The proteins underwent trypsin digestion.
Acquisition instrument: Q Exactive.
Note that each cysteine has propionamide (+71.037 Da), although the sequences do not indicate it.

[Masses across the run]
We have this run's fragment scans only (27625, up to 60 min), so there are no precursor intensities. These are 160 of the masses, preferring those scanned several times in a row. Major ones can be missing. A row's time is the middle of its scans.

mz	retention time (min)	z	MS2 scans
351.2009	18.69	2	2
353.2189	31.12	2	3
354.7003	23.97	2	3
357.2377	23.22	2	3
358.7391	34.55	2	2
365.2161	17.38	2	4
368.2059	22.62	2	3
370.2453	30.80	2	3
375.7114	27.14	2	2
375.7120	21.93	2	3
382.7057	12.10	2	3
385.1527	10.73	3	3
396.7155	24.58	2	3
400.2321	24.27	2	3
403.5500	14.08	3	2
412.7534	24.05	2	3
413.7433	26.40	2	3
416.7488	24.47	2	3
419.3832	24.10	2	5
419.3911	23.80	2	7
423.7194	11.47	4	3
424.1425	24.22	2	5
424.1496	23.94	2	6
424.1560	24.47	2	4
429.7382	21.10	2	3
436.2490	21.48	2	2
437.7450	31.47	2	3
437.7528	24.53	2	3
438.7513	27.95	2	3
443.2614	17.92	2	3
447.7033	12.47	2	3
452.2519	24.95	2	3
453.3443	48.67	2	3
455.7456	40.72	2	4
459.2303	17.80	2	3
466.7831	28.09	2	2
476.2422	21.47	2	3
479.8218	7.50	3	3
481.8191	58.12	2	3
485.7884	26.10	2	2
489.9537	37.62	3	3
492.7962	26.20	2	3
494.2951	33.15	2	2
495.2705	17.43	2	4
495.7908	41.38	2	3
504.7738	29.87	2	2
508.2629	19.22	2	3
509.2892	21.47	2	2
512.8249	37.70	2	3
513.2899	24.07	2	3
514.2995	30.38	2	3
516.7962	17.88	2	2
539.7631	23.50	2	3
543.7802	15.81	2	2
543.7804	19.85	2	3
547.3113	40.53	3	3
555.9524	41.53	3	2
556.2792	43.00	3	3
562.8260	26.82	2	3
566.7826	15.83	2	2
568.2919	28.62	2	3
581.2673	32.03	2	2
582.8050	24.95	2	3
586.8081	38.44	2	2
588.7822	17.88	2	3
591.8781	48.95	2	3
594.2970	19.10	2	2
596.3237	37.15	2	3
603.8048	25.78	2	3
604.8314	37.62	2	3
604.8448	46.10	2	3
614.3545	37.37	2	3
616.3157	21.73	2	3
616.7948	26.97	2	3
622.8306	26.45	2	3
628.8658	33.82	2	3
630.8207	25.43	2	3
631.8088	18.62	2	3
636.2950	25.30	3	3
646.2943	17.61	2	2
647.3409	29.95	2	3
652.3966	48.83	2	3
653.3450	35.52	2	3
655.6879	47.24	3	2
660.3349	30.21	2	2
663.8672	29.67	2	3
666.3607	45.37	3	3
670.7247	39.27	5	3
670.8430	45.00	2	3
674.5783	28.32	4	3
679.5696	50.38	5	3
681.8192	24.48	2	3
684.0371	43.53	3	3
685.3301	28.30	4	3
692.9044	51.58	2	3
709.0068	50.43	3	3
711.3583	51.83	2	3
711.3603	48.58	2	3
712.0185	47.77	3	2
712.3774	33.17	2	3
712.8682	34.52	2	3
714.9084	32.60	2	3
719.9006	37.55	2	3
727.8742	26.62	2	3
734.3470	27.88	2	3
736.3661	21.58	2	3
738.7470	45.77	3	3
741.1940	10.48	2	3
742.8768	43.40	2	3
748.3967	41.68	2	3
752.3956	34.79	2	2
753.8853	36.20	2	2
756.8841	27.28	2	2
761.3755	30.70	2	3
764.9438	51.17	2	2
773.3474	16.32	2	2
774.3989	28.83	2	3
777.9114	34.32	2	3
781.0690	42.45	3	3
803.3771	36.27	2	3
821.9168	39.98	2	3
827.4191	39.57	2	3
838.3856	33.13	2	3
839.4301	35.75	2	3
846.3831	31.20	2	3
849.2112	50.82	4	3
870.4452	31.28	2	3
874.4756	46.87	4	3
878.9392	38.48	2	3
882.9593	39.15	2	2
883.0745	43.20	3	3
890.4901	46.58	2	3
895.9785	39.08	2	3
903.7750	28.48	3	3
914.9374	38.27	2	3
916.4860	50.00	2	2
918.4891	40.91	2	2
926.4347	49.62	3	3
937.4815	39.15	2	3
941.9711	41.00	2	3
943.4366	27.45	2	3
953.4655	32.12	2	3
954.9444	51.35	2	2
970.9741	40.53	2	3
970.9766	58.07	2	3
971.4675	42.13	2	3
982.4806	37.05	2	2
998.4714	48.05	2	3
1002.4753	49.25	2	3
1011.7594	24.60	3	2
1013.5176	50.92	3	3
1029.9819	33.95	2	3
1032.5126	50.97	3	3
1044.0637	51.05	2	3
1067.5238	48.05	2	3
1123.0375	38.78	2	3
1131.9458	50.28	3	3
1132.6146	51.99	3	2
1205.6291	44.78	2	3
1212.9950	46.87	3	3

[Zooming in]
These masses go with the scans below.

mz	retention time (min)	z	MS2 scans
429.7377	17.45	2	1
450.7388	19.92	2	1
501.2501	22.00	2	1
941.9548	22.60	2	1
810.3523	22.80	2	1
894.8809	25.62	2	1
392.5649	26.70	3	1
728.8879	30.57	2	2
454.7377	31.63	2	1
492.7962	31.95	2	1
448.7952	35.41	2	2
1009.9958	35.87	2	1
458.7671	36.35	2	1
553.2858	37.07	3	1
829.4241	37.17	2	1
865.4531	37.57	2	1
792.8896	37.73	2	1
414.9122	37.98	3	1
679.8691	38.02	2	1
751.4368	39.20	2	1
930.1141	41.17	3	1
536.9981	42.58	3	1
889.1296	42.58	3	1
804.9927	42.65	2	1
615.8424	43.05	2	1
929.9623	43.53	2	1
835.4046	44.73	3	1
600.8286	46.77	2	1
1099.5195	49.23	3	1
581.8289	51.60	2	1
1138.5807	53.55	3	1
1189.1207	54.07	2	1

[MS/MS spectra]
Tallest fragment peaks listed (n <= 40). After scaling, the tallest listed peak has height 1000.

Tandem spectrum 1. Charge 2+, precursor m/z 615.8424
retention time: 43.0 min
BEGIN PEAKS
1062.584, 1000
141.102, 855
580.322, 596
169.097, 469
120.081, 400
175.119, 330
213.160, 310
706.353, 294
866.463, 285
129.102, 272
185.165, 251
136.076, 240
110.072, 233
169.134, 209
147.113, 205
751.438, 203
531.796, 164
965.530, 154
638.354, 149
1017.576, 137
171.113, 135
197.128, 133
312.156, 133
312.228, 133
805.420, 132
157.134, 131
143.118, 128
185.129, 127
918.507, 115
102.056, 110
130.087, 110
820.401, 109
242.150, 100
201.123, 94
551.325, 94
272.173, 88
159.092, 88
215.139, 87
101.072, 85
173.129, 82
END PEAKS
Sequences that fit:
* APPVDLSSFGLK [moderate, 65%]
* APPVDISSFGLK [very low, 35%]
I/L variants: identical fragment masses.
Peak annotations (first sequence): 147.11 -> y1; 551.33 -> y5; 638.35 -> y6; 751.44 -> y7; 866.46 -> y8; 965.53 -> y9; 1062.58 -> y10; 531.80 -> y10 2+; 580.32 -> y11 2+; 169.10 -> b2; 129.10 -> y1-H2O; 130.09 -> y1-NH3; 141.10 -> a2; 143.12 -> int(GL-CO); 169.13 -> int(PV-CO); 171.11 -> int(GL); 173.13 -> int(LS-CO); 197.13 -> int(PV); 201.12 -> int(LS); 312.16 -> int(PVD); 120.08 -> imm F

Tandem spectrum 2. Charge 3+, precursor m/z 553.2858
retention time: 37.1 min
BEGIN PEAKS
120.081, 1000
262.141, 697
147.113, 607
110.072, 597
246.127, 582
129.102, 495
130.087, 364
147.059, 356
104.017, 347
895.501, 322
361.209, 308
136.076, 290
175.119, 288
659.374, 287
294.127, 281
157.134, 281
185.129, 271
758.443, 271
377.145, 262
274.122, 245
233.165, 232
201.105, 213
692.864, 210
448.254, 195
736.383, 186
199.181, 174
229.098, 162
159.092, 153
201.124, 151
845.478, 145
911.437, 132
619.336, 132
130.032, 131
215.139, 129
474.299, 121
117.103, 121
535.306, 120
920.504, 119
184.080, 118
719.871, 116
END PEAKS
Sequences that fit:
* VCFNDLHVNALVDK [very high, 99%]
Peak annotations: 147.11 -> y1; 262.14 -> y2; 361.21 -> y3; 659.37 -> y6; 758.44 -> y7; 895.50 -> y8; 448.25 -> y8 2+; 619.34 -> y11 2+; 692.86 -> y12 2+; 274.12 -> b2; 129.10 -> y1-H2O; 130.09 -> y1-NH3; 246.13 -> a2; 157.13 -> int(AL-CO); 185.13 -> int(AL); 377.15 -> int(FND); 110.07 -> imm H; 120.08 -> imm F

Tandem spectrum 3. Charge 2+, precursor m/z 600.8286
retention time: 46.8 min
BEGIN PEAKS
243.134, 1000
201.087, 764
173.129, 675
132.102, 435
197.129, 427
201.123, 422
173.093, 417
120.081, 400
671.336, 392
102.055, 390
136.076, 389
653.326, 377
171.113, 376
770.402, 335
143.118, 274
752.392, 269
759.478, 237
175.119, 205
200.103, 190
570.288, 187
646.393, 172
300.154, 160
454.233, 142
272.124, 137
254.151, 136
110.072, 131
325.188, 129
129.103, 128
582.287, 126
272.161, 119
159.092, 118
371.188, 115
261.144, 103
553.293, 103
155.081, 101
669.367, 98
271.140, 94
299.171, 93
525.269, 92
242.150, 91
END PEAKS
Sequences that fit:
* TVAQAEAVVAEL [very high, 99%]
Peak annotations: 132.10 -> y1; 261.14 -> y2; 201.12 -> b2; 272.16 -> b3; 671.34 -> b7; 770.40 -> b8; 243.13 -> y2-H2O; 254.15 -> b3-H2O; 454.23 -> b5-NH3; 582.29 -> b6-H2O; 653.33 -> b7-H2O; 752.39 -> b8-H2O; 173.13 -> a2; 143.12 -> int(VA-CO); 171.11 -> int(VA); 173.09 -> int(AE-CO); 200.10 -> int(AQ); 201.09 -> int(AE); 271.14 -> int(AQA); 272.12 -> int(AEA); 299.17 -> int(VAQ); 300.15 -> int(EAV); 102.06 -> imm E

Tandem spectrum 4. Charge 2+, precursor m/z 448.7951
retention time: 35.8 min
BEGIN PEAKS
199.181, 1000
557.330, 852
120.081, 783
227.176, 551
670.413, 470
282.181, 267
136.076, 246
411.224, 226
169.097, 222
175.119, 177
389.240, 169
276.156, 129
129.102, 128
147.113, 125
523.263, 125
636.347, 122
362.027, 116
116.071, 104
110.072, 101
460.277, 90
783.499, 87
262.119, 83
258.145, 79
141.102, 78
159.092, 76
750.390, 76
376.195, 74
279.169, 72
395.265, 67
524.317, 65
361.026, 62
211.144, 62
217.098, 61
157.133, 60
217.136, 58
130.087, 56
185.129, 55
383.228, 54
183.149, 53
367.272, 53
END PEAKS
Sequences that fit:
* IIIPALEK [low, 50%]
* LIIPALEK [low, 50%]
I/L variants: identical fragment masses.
Peak annotations (first sequence): 147.11 -> y1; 276.16 -> y2; 389.24 -> y3; 460.28 -> y4; 557.33 -> y5; 279.17 -> y5 2+; 670.41 -> y6; 783.50 -> y7; 227.18 -> b2; 129.10 -> y1-H2O; 130.09 -> y1-NH3; 258.15 -> y2-H2O; 199.18 -> a2; 141.10 -> int(PA-CO); 157.13 -> int(AL-CO); 169.10 -> int(PA); 183.15 -> int(IP-CO); 185.13 -> int(AL); 211.14 -> int(IP); 282.18 -> int(IPA); 395.27 -> int(IIPA); 411.22 -> int(PALE)
Further peaks fit a co-eluting peptide: FNLFNSR (2+, m/z 449.23): 175.12 -> y1; 262.12 -> b2; 376.20 -> y3; 523.26 -> y4; 636.35 -> y5; 750.39 -> y6

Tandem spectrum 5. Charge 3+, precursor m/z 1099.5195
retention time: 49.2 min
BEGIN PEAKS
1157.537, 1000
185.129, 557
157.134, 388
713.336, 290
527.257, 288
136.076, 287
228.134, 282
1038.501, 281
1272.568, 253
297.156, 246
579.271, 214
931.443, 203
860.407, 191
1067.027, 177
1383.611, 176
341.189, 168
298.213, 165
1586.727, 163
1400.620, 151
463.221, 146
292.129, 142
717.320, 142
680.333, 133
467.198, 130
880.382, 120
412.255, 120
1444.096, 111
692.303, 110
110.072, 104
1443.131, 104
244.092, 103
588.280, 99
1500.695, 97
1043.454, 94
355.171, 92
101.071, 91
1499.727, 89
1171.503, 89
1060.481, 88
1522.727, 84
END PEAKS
Sequences that fit:
* ALINPAQYQEYYQQSVQDPEAFWGEHGK [high, 90%]
Peak annotations: 341.19 -> y3; 527.26 -> y5; 713.34 -> y6; 860.41 -> y7; 931.44 -> y8; 1060.48 -> y9; 1157.54 -> y10; 579.27 -> y10 2+; 1272.57 -> y11; 1400.62 -> y12; 1586.73 -> y14; 1443.13 -> y24 2+; 185.13 -> b2; 298.21 -> b3; 412.26 -> b4; 1043.45 -> y9-NH3; 1383.61 -> y12-NH3; 692.30 -> y12-NH3 2+; 157.13 -> a2; 228.13 -> int(IN); 244.09 -> int(QD); 292.13 -> int(QY); 297.16 -> int(PAQ); 588.28 -> int(PAQYQ); 717.32 -> int(PAQYQE); 101.07 -> imm Q; 110.07 -> imm H; 136.08 -> imm Y

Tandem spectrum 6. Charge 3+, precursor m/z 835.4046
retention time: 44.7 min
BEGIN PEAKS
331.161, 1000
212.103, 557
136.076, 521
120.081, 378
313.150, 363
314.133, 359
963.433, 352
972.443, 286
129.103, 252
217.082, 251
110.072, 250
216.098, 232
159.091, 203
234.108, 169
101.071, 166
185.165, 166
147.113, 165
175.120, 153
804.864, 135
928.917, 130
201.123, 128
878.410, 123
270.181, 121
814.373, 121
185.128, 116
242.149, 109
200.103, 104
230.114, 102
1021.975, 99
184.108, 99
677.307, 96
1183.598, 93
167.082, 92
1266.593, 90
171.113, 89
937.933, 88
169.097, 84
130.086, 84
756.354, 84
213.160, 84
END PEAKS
Sequences that fit: unassigned

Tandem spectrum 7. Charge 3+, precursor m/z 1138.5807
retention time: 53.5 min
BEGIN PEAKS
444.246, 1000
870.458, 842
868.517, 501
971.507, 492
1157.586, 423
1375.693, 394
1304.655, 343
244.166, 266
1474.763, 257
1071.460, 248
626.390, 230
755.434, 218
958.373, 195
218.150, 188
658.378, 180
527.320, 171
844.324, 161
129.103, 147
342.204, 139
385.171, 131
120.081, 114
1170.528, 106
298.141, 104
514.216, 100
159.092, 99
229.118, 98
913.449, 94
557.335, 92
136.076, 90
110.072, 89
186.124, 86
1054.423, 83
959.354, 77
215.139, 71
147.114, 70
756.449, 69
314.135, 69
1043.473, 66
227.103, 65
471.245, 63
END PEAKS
Sequences that fit:
* GKVELVEIPTADETNDNIVAFWTPDTLPEAK selected as M+1 [very high, 98%]
Peak annotations: 147.11 -> y1; 218.15 -> y2; 444.25 -> y4; 557.34 -> y5; 658.38 -> y6; 870.46 -> y8; 971.51 -> y9; 1157.59 -> y10; 1304.66 -> y11; 1375.69 -> y12; 1474.76 -> y13; 186.12 -> b2; 527.32 -> b5; 626.39 -> b6; 755.43 -> b7; 868.52 -> b8; 913.45 -> b17 2+; 129.10 -> y1-H2O; 215.14 -> int(TL); 227.10 -> int(PE); 229.12 -> int(VE); 298.14 -> int(PEA); 314.14 -> int(TPD); 342.20 -> int(VEL); 385.17 -> int(PTAD); 471.25 -> int(ELVE); 514.22 -> int(PTADE); 120.08 -> imm F; 159.09 -> imm W

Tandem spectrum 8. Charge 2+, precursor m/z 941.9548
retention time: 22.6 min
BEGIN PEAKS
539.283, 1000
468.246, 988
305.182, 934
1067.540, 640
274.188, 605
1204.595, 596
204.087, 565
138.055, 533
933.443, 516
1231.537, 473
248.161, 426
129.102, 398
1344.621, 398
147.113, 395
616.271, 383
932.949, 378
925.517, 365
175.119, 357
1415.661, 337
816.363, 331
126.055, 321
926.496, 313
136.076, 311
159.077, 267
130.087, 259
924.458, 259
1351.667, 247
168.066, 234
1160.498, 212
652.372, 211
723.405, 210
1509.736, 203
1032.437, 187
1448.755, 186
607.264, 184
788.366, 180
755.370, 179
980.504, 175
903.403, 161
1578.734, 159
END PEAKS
Sequences that fit:
* TGSQGTFHSEQAIAYGTK [very high, 99%]
Peak annotations: 147.11 -> y1; 248.16 -> y2; 305.18 -> y3; 468.25 -> y4; 539.28 -> y5; 652.37 -> y6; 723.41 -> y7; 980.50 -> y9; 1067.54 -> y10; 1204.60 -> y11; 1351.67 -> y12; 1509.74 -> y14; 755.37 -> y14 2+; 159.08 -> b2; 816.36 -> b8; 903.40 -> b9; 1032.44 -> b10; 1160.50 -> b11; 1231.54 -> b12; 616.27 -> b12 2+; 1344.62 -> b13; 1415.66 -> b14; 1578.73 -> b15; 129.10 -> y1-H2O; 130.09 -> y1-NH3; 607.26 -> b12-H2O 2+; 788.37 -> a8; 932.95 -> precursor-H2O 2+; 933.44 -> precursor-NH3 2+; 136.08 -> imm Y

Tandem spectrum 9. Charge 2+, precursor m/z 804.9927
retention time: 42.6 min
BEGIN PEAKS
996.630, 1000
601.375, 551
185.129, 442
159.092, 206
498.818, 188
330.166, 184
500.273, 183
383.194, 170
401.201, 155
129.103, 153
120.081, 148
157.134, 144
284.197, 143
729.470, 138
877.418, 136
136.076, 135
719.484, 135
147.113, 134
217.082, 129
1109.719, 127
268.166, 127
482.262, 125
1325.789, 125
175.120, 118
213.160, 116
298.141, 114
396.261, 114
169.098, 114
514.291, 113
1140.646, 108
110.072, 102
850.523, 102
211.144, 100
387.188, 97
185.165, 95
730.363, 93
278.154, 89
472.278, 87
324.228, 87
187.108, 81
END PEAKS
Sequences that fit:
* LAVSELPAVKPLLMK [very high, 99%]
Peak annotations: 147.11 -> y1; 278.15 -> y2; 601.38 -> y5; 729.47 -> y6; 996.63 -> y9; 498.82 -> y9 2+; 1109.72 -> y10; 1325.79 -> y12; 185.13 -> b2; 284.20 -> b3; 500.27 -> b5; 129.10 -> y1-H2O; 482.26 -> b5-H2O; 157.13 -> a2; 472.28 -> a5; 169.10 -> int(PA); 187.11 -> int(VS); 211.14 -> int(LP); 217.08 -> int(SE); 268.17 -> int(PAV); 324.23 -> int(PLL); 330.17 -> int(SEL); 387.19 -> int(AVSE); 396.26 -> int(PAVK)

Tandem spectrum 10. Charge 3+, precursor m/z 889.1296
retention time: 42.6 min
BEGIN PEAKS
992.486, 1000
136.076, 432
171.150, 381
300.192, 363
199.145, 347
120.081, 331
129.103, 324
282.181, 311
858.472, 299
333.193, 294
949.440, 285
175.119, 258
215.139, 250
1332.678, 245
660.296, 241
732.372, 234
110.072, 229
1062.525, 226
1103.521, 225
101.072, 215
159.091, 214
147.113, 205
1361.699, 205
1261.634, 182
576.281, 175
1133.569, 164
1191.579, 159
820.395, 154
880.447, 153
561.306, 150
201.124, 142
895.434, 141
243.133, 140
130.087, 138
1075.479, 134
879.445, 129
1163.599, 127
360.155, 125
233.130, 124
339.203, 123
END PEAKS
Sequences that fit:
* VVTLPIQHDSAAELAQPYGVQDWK [high, 90%]
Peak annotations: 147.11 -> y1; 333.19 -> y2; 576.28 -> y4; 732.37 -> y6; 895.43 -> y7; 992.49 -> y8; 1191.58 -> y10; 199.15 -> b2; 300.19 -> b3; 1361.70 -> b13; 129.10 -> y1-H2O; 130.09 -> y1-NH3; 1103.52 -> y9-NH3; 949.44 -> y17-NH3 2+; 282.18 -> b3-H2O; 171.15 -> a2; 201.12 -> int(VT); 215.14 -> int(TL); 243.13 -> int(EL); 339.20 -> int(PIQ); 660.30 -> int(PYGVQD); 101.07 -> imm Q; 110.07 -> imm H; 136.08 -> imm Y; 159.09 -> imm W

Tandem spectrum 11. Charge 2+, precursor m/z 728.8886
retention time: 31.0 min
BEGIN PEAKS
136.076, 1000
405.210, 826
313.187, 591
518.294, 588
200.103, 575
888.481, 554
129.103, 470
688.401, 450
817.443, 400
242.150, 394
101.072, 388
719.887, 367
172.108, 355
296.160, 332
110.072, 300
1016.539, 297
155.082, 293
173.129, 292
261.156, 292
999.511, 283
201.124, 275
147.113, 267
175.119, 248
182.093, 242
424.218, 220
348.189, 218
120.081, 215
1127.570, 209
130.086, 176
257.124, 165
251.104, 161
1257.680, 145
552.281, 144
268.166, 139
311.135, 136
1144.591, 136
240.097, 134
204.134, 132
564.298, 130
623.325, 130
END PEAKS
Sequences that fit:
* QALQQAEGIIGSGGK [high, 90%]
Peak annotations: 147.11 -> y1; 204.13 -> y2; 261.16 -> y3; 348.19 -> y4; 405.21 -> y5; 518.29 -> y6; 688.40 -> y8; 817.44 -> y9; 888.48 -> y10; 1016.54 -> y11; 1144.59 -> y12; 1257.68 -> y13; 200.10 -> b2; 313.19 -> b3; 129.10 -> y1-H2O; 130.09 -> y1-NH3; 999.51 -> y11-NH3; 1127.57 -> y12-NH3; 182.09 -> b2-H2O; 296.16 -> b3-NH3; 424.22 -> b4-NH3; 552.28 -> b5-NH3; 101.07 -> a1; 172.11 -> a2; 719.89 -> precursor-H2O 2+; 242.15 -> int(LQ); 257.12 -> int(QQ)

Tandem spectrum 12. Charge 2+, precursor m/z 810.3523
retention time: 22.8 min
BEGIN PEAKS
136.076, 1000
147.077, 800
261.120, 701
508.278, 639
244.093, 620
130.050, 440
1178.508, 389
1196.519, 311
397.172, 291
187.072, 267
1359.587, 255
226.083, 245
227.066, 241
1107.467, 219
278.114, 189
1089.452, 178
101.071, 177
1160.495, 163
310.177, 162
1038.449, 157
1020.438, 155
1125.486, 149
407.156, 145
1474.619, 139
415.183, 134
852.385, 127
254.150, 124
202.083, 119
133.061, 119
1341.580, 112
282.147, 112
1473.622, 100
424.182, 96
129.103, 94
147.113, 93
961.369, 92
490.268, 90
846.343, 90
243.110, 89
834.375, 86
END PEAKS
Sequences that fit:
* EGLDVNSHGESAYNQ [very high, 99%]
Peak annotations: 147.08 -> y1; 261.12 -> y2; 424.18 -> y3; 187.07 -> b2; 415.18 -> b4; 852.39 -> b8; 1038.45 -> b10; 1125.49 -> b11; 1196.52 -> b12; 1359.59 -> b13; 1473.62 -> b14; 130.05 -> y1-NH3; 243.11 -> y2-H2O; 244.09 -> y2-NH3; 407.16 -> y3-NH3; 282.15 -> b3-H2O; 397.17 -> b4-H2O; 834.38 -> b8-H2O; 1020.44 -> b10-H2O; 1107.47 -> b11-H2O; 1178.51 -> b12-H2O; 1341.58 -> b13-H2O; 202.08 -> int(NS); 278.11 -> int(YN); 101.07 -> imm Q; 136.08 -> imm Y; 1474.62 -> b14 13C

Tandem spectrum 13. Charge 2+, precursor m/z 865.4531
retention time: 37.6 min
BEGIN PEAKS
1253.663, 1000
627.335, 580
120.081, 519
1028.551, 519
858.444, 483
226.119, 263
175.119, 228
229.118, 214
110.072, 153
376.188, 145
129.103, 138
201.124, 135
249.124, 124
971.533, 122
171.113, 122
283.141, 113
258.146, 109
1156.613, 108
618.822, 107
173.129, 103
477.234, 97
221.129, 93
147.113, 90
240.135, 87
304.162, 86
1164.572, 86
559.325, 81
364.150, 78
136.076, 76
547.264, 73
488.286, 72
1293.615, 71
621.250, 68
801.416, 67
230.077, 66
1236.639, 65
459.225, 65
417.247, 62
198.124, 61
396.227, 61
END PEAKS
Sequences that fit:
* LDFTPQGLGNQAAIER [very high, 99%]
Peak annotations: 175.12 -> y1; 304.16 -> y2; 417.25 -> y3; 488.29 -> y4; 559.33 -> y5; 801.42 -> y7; 858.44 -> y8; 971.53 -> y9; 1028.55 -> y10; 1156.61 -> y11; 1253.66 -> y12; 627.34 -> y12 2+; 229.12 -> b2; 376.19 -> b3; 477.23 -> b4; 1236.64 -> y12-NH3; 618.82 -> y12-NH3 2+; 459.23 -> b4-H2O; 201.12 -> a2; 171.11 -> int(GL); 198.12 -> int(PQ-CO); 221.13 -> int(FT-CO); 226.12 -> int(PQ); 249.12 -> int(FT); 283.14 -> int(PQG); 364.15 -> int(DFT); 396.23 -> int(PQGL); 120.08 -> imm F

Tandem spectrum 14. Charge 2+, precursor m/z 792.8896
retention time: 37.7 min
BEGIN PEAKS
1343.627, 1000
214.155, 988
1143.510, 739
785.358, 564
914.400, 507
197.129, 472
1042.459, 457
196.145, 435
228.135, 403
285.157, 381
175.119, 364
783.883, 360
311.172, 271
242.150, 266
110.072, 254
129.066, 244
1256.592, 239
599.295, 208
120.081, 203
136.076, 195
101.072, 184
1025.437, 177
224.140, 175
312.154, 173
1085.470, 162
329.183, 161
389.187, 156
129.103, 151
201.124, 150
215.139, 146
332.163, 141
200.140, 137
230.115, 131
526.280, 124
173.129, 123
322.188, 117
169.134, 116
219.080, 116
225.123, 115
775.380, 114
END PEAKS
Sequences that fit:
* QISLTQEGENYFR [very high, 99%]
Peak annotations: 175.12 -> y1; 322.19 -> y2; 599.30 -> y4; 785.36 -> y6; 914.40 -> y7; 1042.46 -> y8; 1143.51 -> y9; 1256.59 -> y10; 1343.63 -> y11; 242.15 -> b2; 329.18 -> b3; 1025.44 -> y8-NH3; 224.14 -> b2-H2O; 225.12 -> b2-NH3; 311.17 -> b3-H2O; 312.15 -> b3-NH3; 101.07 -> a1; 214.16 -> a2; 783.88 -> precursor-H2O 2+; 173.13 -> int(IS-CO); 197.13 -> int(LT-H2O); 201.12 -> int(IS); 215.14 -> int(LT); 230.12 -> int(TQ); 120.08 -> imm F; 136.08 -> imm Y

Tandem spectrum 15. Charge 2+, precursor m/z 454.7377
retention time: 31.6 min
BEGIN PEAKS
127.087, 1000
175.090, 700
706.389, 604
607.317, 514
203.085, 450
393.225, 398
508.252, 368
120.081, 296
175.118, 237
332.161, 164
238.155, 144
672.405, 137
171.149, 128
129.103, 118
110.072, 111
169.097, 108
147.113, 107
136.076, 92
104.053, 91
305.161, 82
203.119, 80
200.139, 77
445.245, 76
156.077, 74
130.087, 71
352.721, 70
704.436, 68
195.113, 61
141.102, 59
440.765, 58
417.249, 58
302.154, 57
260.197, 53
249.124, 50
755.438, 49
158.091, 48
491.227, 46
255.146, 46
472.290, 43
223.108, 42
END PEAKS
Sequences that fit:
* AMVVDAFR [very high, 99%]
Peak annotations: 175.12 -> y1; 393.23 -> y3; 508.25 -> y4; 607.32 -> y5; 706.39 -> y6; 203.09 -> b2; 302.15 -> b3; 158.09 -> y1-NH3; 305.16 -> y2-NH3; 491.23 -> y4-NH3; 175.09 -> a2; 104.05 -> imm M; 120.08 -> imm F

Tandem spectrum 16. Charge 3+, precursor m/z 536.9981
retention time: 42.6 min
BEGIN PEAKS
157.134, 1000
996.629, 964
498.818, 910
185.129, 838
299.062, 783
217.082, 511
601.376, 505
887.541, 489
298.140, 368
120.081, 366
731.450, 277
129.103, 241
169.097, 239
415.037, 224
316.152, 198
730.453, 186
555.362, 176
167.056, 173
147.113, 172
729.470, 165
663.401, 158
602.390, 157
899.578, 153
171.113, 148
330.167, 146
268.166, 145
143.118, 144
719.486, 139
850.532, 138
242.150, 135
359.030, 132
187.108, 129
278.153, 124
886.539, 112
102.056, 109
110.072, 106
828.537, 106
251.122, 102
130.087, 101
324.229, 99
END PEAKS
The same neutral mass as scan 9, in a different charge state and at about the same time. Shared peaks include that scan's b2, y1, y2, y5, y6, y9 and y9 2+.
Sequences that fit:
* LAVSELPAVKPLLMK [very high, 99%]
Peak annotations: 147.11 -> y1; 278.15 -> y2; 601.38 -> y5; 729.47 -> y6; 828.54 -> y7; 899.58 -> y8; 996.63 -> y9; 498.82 -> y9 2+; 555.36 -> y10 2+; 663.40 -> y12 2+; 185.13 -> b2; 129.10 -> y1-H2O; 130.09 -> y1-NH3; 157.13 -> a2; 143.12 -> int(AV-CO); 169.10 -> int(PA); 171.11 -> int(AV); 187.11 -> int(VS); 217.08 -> int(SE); 268.17 -> int(PAV); 298.14 -> int(VSE-H2O); 316.15 -> int(VSE); 324.23 -> int(PLL); 330.17 -> int(SEL); 102.06 -> imm E

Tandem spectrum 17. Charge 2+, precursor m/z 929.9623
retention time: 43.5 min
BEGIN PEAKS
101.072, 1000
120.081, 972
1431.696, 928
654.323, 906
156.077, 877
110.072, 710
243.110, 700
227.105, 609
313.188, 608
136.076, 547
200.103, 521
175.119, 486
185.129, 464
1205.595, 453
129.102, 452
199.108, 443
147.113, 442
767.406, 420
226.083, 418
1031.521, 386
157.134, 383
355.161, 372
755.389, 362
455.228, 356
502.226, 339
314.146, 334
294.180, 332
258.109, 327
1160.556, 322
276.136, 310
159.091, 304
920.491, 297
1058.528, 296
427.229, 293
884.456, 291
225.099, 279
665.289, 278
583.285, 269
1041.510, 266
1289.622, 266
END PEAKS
Sequences that fit:
* IAKDPEFQYIAQDIAH [high, 90%]
Peak annotations: 156.08 -> y1; 455.23 -> y4; 583.29 -> y5; 654.32 -> y6; 767.41 -> y7; 1058.53 -> y9; 1205.60 -> y10; 1431.70 -> y12; 185.13 -> b2; 1041.51 -> y9-NH3; 157.13 -> a2; 199.11 -> int(PE-CO); 200.10 -> int(AQ); 227.11 -> int(PE); 276.14 -> int(FQ); 313.19 -> int(IAQ); 665.29 -> int(PEFQY); 101.07 -> imm Q; 110.07 -> imm H; 120.08 -> imm F; 136.08 -> imm Y

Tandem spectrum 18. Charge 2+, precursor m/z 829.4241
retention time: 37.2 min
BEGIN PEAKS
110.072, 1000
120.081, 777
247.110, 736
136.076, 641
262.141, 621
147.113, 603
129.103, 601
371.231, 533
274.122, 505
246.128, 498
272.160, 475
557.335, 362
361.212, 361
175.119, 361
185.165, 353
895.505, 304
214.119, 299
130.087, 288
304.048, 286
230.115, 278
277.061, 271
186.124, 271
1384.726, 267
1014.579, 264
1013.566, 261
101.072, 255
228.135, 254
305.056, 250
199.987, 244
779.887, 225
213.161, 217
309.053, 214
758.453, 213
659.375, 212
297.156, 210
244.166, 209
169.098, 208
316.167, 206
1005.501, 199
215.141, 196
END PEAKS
Same neutral mass as scan 2, in a different charge state and at about the same time. Recurring here: that scan's b2, y1, y2, y3, y6, y7 and y8.
Sequences that fit:
* VCFNDLHVNALVDK [very high, 99%]
Peak annotations: 147.11 -> y1; 262.14 -> y2; 361.21 -> y3; 659.38 -> y6; 758.45 -> y7; 895.51 -> y8; 1384.73 -> y12; 779.89 -> y13 2+; 274.12 -> b2; 129.10 -> y1-H2O; 130.09 -> y1-NH3; 246.13 -> a2; 185.17 -> int(LV-CO); 186.12 -> int(VN-CO); 213.16 -> int(LV); 214.12 -> int(VN); 110.07 -> imm H; 120.08 -> imm F

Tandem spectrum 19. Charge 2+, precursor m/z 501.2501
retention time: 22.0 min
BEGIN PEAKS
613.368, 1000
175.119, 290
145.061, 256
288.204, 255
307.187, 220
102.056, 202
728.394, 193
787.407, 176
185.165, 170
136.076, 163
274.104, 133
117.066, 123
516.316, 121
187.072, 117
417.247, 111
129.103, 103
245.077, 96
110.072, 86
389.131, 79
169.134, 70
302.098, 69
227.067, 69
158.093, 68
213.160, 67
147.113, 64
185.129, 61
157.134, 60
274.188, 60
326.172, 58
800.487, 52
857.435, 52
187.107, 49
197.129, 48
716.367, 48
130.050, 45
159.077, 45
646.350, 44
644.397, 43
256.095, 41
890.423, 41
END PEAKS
Sequences that fit:
* SGEDPVEIR [very high, 99%]
Peak annotations: 175.12 -> y1; 288.20 -> y2; 417.25 -> y3; 516.32 -> y4; 613.37 -> y5; 307.19 -> y5 2+; 728.39 -> y6; 857.44 -> y7; 145.06 -> b2; 274.10 -> b3; 389.13 -> b4; 158.09 -> y1-NH3; 256.10 -> b3-H2O; 117.07 -> a2; 159.08 -> int(GE-CO); 169.13 -> int(PV-CO); 187.07 -> int(GE); 197.13 -> int(PV); 227.07 -> int(ED-H2O); 245.08 -> int(ED); 302.10 -> int(GED); 326.17 -> int(PVE); 102.06 -> imm E

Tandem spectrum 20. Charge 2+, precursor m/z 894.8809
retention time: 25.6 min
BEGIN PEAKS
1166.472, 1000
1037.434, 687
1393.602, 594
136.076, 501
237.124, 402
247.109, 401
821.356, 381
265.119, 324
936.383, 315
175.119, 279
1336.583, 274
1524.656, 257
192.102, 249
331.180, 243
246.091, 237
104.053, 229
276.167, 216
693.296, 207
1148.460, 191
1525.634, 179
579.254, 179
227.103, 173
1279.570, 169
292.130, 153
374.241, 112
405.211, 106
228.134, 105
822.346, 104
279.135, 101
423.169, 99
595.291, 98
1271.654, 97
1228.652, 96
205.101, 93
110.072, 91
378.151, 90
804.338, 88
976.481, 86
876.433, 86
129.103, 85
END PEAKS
Sequences that fit:
* YTMGGIETDQNCETR [very high, 99%]
Peak annotations: 175.12 -> y1; 276.17 -> y2; 405.21 -> y3; 579.25 -> y4; 693.30 -> y5; 821.36 -> y6; 936.38 -> y7; 1037.43 -> y8; 1166.47 -> y9; 1279.57 -> y10; 1336.58 -> y11; 1393.60 -> y12; 1524.66 -> y13; 265.12 -> b2; 804.34 -> y6-NH3; 1148.46 -> y9-H2O; 247.11 -> b2-H2O; 378.15 -> b3-H2O; 237.12 -> a2; 228.13 -> int(GGI); 246.09 -> int(MGG); 104.05 -> imm M; 136.08 -> imm Y

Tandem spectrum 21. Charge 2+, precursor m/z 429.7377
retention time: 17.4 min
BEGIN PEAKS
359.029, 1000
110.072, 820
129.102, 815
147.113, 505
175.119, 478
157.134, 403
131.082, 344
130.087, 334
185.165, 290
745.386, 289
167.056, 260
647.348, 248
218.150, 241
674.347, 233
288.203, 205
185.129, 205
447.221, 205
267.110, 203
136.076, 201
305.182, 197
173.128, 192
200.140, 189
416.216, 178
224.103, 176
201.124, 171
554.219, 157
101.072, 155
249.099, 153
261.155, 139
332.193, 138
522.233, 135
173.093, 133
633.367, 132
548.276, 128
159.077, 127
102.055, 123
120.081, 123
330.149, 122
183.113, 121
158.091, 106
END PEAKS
Sequences that fit:
* LANIDANK [very high, 99%]
Peak annotations: 147.11 -> y1; 261.16 -> y2; 332.19 -> y3; 447.22 -> y4; 674.35 -> y6; 745.39 -> y7; 185.13 -> b2; 129.10 -> y1-H2O; 130.09 -> y1-NH3; 157.13 -> a2

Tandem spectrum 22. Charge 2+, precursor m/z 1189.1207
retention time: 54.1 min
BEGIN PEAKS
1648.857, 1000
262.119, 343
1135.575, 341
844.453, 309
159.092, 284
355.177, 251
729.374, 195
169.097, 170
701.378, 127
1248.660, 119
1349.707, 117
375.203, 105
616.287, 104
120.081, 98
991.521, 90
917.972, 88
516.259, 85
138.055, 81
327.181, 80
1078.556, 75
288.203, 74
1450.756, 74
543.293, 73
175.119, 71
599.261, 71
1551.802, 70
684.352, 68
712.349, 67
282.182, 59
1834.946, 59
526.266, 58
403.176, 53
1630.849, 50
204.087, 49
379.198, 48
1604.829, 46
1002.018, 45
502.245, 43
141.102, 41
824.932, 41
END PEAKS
Sequences that fit:
* FNLPAWPTTTIGSFPQTTEIR [very high, 99%]
Peak annotations: 175.12 -> y1; 288.20 -> y2; 844.45 -> y7; 991.52 -> y8; 1078.56 -> y9; 1135.58 -> y10; 1248.66 -> y11; 1349.71 -> y12; 1450.76 -> y13; 1551.80 -> y14; 1648.86 -> y15; 824.93 -> y15 2+; 1834.95 -> y16; 917.97 -> y16 2+; 1002.02 -> y18 2+; 262.12 -> b2; 375.20 -> b3; 543.29 -> b5; 729.37 -> b6; 526.27 -> b5-NH3; 712.35 -> b6-NH3; 701.38 -> a6; 141.10 -> int(PA-CO); 169.10 -> int(PA); 282.18 -> int(LPA); 355.18 -> int(PAW); 120.08 -> imm F; 159.09 -> imm W

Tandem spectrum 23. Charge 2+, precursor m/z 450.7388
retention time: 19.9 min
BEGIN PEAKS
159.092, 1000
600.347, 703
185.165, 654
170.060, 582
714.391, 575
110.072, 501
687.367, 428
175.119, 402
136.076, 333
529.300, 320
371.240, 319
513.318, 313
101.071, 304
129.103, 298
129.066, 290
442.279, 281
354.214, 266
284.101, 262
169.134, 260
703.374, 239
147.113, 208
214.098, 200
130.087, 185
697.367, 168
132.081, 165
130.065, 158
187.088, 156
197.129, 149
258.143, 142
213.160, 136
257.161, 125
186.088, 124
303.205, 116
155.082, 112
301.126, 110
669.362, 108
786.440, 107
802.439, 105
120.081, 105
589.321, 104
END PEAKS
Sequences that fit:
* WNSAAPVR [very high, 99%]
Peak annotations: 175.12 -> y1; 371.24 -> y3; 442.28 -> y4; 513.32 -> y5; 257.16 -> y5 2+; 600.35 -> y6; 714.39 -> y7; 301.13 -> b2; 354.21 -> y3-NH3; 697.37 -> y7-NH3; 284.10 -> b2-NH3; 169.13 -> int(PV-CO); 197.13 -> int(PV); 159.09 -> imm W

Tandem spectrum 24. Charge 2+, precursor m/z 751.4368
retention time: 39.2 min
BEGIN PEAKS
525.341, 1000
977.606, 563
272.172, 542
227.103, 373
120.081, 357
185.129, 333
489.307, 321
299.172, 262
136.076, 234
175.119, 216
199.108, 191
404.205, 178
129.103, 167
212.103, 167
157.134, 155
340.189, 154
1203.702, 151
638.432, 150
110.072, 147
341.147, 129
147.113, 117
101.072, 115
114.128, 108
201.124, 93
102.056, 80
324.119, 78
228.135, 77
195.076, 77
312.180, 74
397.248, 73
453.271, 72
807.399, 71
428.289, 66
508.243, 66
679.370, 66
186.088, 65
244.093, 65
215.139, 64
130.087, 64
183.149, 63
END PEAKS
Sequences that fit:
* LANPEPEILPPLAK [very high, 99%]
Peak annotations: 147.11 -> y1; 428.29 -> y4; 525.34 -> y5; 638.43 -> y6; 977.61 -> y9; 489.31 -> y9 2+; 1203.70 -> y11; 185.13 -> b2; 299.17 -> b3; 129.10 -> y1-H2O; 130.09 -> y1-NH3; 201.12 -> y2-NH3; 508.24 -> b5-NH3; 157.13 -> a2; 186.09 -> int(AN); 199.11 -> int(PE-CO); 212.10 -> int(NP); 227.10 -> int(PE); 340.19 -> int(PEI); 341.15 -> int(NPE); 453.27 -> int(PEIL); 679.37 -> int(PEPEIL); 102.06 -> imm E

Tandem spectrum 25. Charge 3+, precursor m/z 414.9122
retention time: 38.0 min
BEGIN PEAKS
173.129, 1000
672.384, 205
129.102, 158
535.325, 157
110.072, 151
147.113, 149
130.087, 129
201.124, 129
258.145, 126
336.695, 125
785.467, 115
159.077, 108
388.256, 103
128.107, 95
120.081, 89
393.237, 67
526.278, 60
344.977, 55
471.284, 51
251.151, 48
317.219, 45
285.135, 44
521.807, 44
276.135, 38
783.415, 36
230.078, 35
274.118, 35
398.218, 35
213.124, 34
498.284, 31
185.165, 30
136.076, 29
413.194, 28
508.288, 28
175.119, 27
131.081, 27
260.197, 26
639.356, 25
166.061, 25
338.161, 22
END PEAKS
Sequences that fit:
* SITGVIHFAGLK [very high, 99%]
Peak annotations: 147.11 -> y1; 260.20 -> y2; 317.22 -> y3; 388.26 -> y4; 535.33 -> y5; 672.38 -> y6; 336.70 -> y6 2+; 785.47 -> y7; 393.24 -> y7 2+; 471.28 -> y9 2+; 521.81 -> y10 2+; 201.12 -> b2; 129.10 -> y1-H2O; 130.09 -> y1-NH3; 173.13 -> a2; 131.08 -> int(TG-CO); 159.08 -> int(TG); 251.15 -> int(IH); 258.15 -> int(TGV); 276.14 -> int(FAG); 285.14 -> int(HF); 398.22 -> int(IHF); 413.19 -> int(HFAG); 110.07 -> imm H; 120.08 -> imm F

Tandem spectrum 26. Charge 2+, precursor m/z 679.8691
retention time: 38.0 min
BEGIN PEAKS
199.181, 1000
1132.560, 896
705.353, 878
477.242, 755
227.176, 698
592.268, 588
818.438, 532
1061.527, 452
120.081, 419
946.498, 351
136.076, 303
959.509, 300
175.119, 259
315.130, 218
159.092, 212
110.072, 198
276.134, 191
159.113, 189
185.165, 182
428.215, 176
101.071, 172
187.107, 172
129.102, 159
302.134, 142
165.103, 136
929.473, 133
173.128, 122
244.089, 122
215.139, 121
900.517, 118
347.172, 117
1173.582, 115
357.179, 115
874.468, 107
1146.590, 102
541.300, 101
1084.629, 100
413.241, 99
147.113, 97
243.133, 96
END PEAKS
Sequences that fit:
* LLADQLLDGSASR [very high, 99%]
Peak annotations: 175.12 -> y1; 477.24 -> y5; 592.27 -> y6; 705.35 -> y7; 818.44 -> y8; 946.50 -> y9; 1061.53 -> y10; 1132.56 -> y11; 227.18 -> b2; 413.24 -> b4; 541.30 -> b5; 929.47 -> y9-NH3; 199.18 -> a2; 315.13 -> int(ADQ); 357.18 -> int(DQL); 428.22 -> int(LADQ); 101.07 -> imm Q

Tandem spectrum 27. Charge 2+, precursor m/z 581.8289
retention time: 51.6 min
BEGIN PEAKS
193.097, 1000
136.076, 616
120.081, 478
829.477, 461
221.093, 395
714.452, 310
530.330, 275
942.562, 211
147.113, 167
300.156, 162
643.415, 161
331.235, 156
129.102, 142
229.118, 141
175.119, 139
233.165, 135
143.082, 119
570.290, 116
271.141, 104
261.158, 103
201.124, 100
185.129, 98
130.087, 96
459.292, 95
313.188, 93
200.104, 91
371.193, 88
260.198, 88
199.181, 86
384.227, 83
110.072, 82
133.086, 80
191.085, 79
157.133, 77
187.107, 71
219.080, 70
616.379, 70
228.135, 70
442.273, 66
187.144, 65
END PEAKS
Sequences that fit:
* GYLDALAQALK [very high, 99%]
Peak annotations: 147.11 -> y1; 260.20 -> y2; 331.24 -> y3; 459.29 -> y4; 530.33 -> y5; 643.42 -> y6; 714.45 -> y7; 829.48 -> y8; 942.56 -> y9; 221.09 -> b2; 129.10 -> y1-H2O; 130.09 -> y1-NH3; 193.10 -> a2; 157.13 -> int(AL-CO); 185.13 -> int(AL); 200.10 -> int(AQ); 201.12 -> int(LD-CO); 229.12 -> int(LD); 271.14 -> int(AQA); 300.16 -> int(LDA); 313.19 -> int(LAQ); 371.19 -> int(DALA); 384.23 -> int(ALAQ); 136.08 -> imm Y

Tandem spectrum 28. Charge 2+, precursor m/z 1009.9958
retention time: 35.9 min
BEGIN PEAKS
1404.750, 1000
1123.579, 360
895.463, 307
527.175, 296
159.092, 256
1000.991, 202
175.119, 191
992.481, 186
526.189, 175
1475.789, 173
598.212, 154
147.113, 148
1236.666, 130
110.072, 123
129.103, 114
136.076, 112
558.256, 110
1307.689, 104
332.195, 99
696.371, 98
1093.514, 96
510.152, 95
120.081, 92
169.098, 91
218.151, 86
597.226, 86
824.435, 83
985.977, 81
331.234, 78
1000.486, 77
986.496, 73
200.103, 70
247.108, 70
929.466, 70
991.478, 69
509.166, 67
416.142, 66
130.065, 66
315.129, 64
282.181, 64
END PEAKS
Sequences that fit:
* QADNDAPAIIDAQGSLTYR [very high, 99%]
Peak annotations: 175.12 -> y1; 696.37 -> y6; 824.44 -> y7; 895.46 -> y8; 1123.58 -> y10; 1236.67 -> y11; 1307.69 -> y12; 1404.75 -> y13; 1475.79 -> y14; 200.10 -> b2; 315.13 -> b3; 526.19 -> b5-H2O; 527.18 -> b5-NH3; 597.23 -> b6-H2O; 598.21 -> b6-NH3; 991.48 -> b10-H2O; 992.48 -> b10-NH3; 1000.99 -> precursor-H2O 2+; 169.10 -> int(AP); 282.18 -> int(PAI); 416.14 -> int(ADND); 136.08 -> imm Y

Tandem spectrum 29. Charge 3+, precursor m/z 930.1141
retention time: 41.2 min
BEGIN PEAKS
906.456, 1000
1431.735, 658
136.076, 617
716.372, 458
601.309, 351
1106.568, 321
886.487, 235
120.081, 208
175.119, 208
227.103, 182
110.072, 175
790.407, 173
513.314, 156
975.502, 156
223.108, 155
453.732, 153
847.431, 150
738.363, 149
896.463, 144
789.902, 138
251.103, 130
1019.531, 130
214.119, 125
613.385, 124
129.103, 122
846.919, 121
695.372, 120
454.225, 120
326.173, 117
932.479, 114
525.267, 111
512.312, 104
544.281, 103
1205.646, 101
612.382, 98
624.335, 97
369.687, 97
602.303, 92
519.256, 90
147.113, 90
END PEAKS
Sequences that fit: unknown

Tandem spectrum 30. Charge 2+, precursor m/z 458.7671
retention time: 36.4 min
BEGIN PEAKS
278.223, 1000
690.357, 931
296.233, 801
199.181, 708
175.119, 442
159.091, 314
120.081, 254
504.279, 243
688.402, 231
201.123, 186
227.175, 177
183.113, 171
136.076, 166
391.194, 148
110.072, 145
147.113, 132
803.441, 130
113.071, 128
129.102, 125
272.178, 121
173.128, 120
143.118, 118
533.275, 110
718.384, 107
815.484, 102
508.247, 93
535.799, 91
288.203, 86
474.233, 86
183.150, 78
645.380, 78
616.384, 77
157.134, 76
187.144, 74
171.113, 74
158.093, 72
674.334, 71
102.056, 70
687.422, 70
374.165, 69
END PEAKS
Sequences that fit:
* IIWLSER [high, 95%]
Peak annotations: 175.12 -> y1; 391.19 -> y3; 504.28 -> y4; 690.36 -> y5; 803.44 -> y6; 227.18 -> b2; 158.09 -> y1-NH3; 374.17 -> y3-NH3; 199.18 -> a2; 102.06 -> imm E; 159.09 -> imm W

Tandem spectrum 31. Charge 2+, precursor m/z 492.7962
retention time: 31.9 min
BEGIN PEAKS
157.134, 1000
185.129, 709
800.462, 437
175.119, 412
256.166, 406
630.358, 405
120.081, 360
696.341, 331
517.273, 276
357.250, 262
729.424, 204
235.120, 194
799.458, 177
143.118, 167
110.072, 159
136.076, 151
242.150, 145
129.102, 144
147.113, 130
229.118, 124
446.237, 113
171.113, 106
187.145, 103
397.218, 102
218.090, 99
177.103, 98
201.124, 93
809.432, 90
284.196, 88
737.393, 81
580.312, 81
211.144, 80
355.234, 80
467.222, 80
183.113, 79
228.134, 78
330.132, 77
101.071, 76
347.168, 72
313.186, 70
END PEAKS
Sequences that fit:
* ALAVLAVGDR [very high, 99%]
Peak annotations: 175.12 -> y1; 347.17 -> y3; 446.24 -> y4; 517.27 -> y5; 630.36 -> y6; 729.42 -> y7; 800.46 -> y8; 185.13 -> b2; 256.17 -> b3; 355.23 -> b4; 157.13 -> a2; 143.12 -> int(AV-CO); 171.11 -> int(AV); 228.13 -> int(AVG); 284.20 -> int(LAV)

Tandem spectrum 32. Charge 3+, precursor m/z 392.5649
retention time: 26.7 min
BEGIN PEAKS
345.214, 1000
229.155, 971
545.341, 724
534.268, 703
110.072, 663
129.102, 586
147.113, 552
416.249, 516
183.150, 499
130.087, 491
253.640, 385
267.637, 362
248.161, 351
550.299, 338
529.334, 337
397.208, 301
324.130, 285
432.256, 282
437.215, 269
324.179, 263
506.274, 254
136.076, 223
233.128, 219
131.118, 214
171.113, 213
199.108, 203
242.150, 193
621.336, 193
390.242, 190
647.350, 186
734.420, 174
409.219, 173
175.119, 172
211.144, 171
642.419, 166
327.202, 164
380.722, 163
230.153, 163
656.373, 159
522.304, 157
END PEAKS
Sequences that fit:
* PLADHLLAPTK [high, 90%]
Peak annotations: 147.11 -> y1; 248.16 -> y2; 345.21 -> y3; 416.25 -> y4; 529.33 -> y5; 642.42 -> y6; 390.24 -> y7 2+; 211.14 -> b2; 397.21 -> b4; 534.27 -> b5; 267.64 -> b5 2+; 647.35 -> b6; 324.18 -> b6 2+; 380.72 -> b7 2+; 129.10 -> y1-H2O; 130.09 -> y1-NH3; 230.15 -> y2-H2O; 327.20 -> y3-H2O; 183.15 -> a2; 506.27 -> a5; 171.11 -> int(PT-CO); 199.11 -> int(PT); 324.13 -> int(ADH); 437.22 -> int(LADH); 110.07 -> imm H

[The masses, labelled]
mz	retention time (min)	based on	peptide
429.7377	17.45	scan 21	LANIDANK
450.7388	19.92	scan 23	WNSAAPVR
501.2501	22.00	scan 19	SGEDPVEIR
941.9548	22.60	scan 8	TGSQGTFHSEQAIAYGTK
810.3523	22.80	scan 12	EGLDVNSHGESAYNQ
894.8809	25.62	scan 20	YTMGGIETDQNCETR
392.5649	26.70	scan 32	PLADHLLAPTK
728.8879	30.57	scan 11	QALQQAEGIIGSGGK
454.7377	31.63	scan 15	AMVVDAFR
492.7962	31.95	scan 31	ALAVLAVGDR
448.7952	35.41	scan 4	IIIPALEK (I or L uncertain)
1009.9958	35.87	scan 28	QADNDAPAIIDAQGSLTYR
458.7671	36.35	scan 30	IIWLSER
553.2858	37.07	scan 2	VCFNDLHVNALVDK
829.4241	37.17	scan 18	VCFNDLHVNALVDK
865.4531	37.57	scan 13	LDFTPQGLGNQAAIER
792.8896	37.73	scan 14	QISLTQEGENYFR
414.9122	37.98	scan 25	SITGVIHFAGLK
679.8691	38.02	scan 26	LLADQLLDGSASR
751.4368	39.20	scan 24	LANPEPEILPPLAK
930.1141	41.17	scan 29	unassigned
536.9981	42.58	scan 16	LAVSELPAVKPLLMK
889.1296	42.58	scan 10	VVTLPIQHDSAAELAQPYGVQDWK
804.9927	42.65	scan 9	LAVSELPAVKPLLMK
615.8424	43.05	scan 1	APPVDLSSFGLK (I or L uncertain)
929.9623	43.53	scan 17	IAKDPEFQYIAQDIAH
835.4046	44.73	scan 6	unassigned
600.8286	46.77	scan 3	TVAQAEAVVAEL
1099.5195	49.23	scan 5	ALINPAQYQEYYQQSVQDPEAFWGEHGK
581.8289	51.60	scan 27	GYLDALAQALK
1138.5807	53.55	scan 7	GKVELVEIPTADETNDNIVAFWTPDTLPEAK selected as M+1
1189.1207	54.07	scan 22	FNLPAWPTTTIGSFPQTTEIR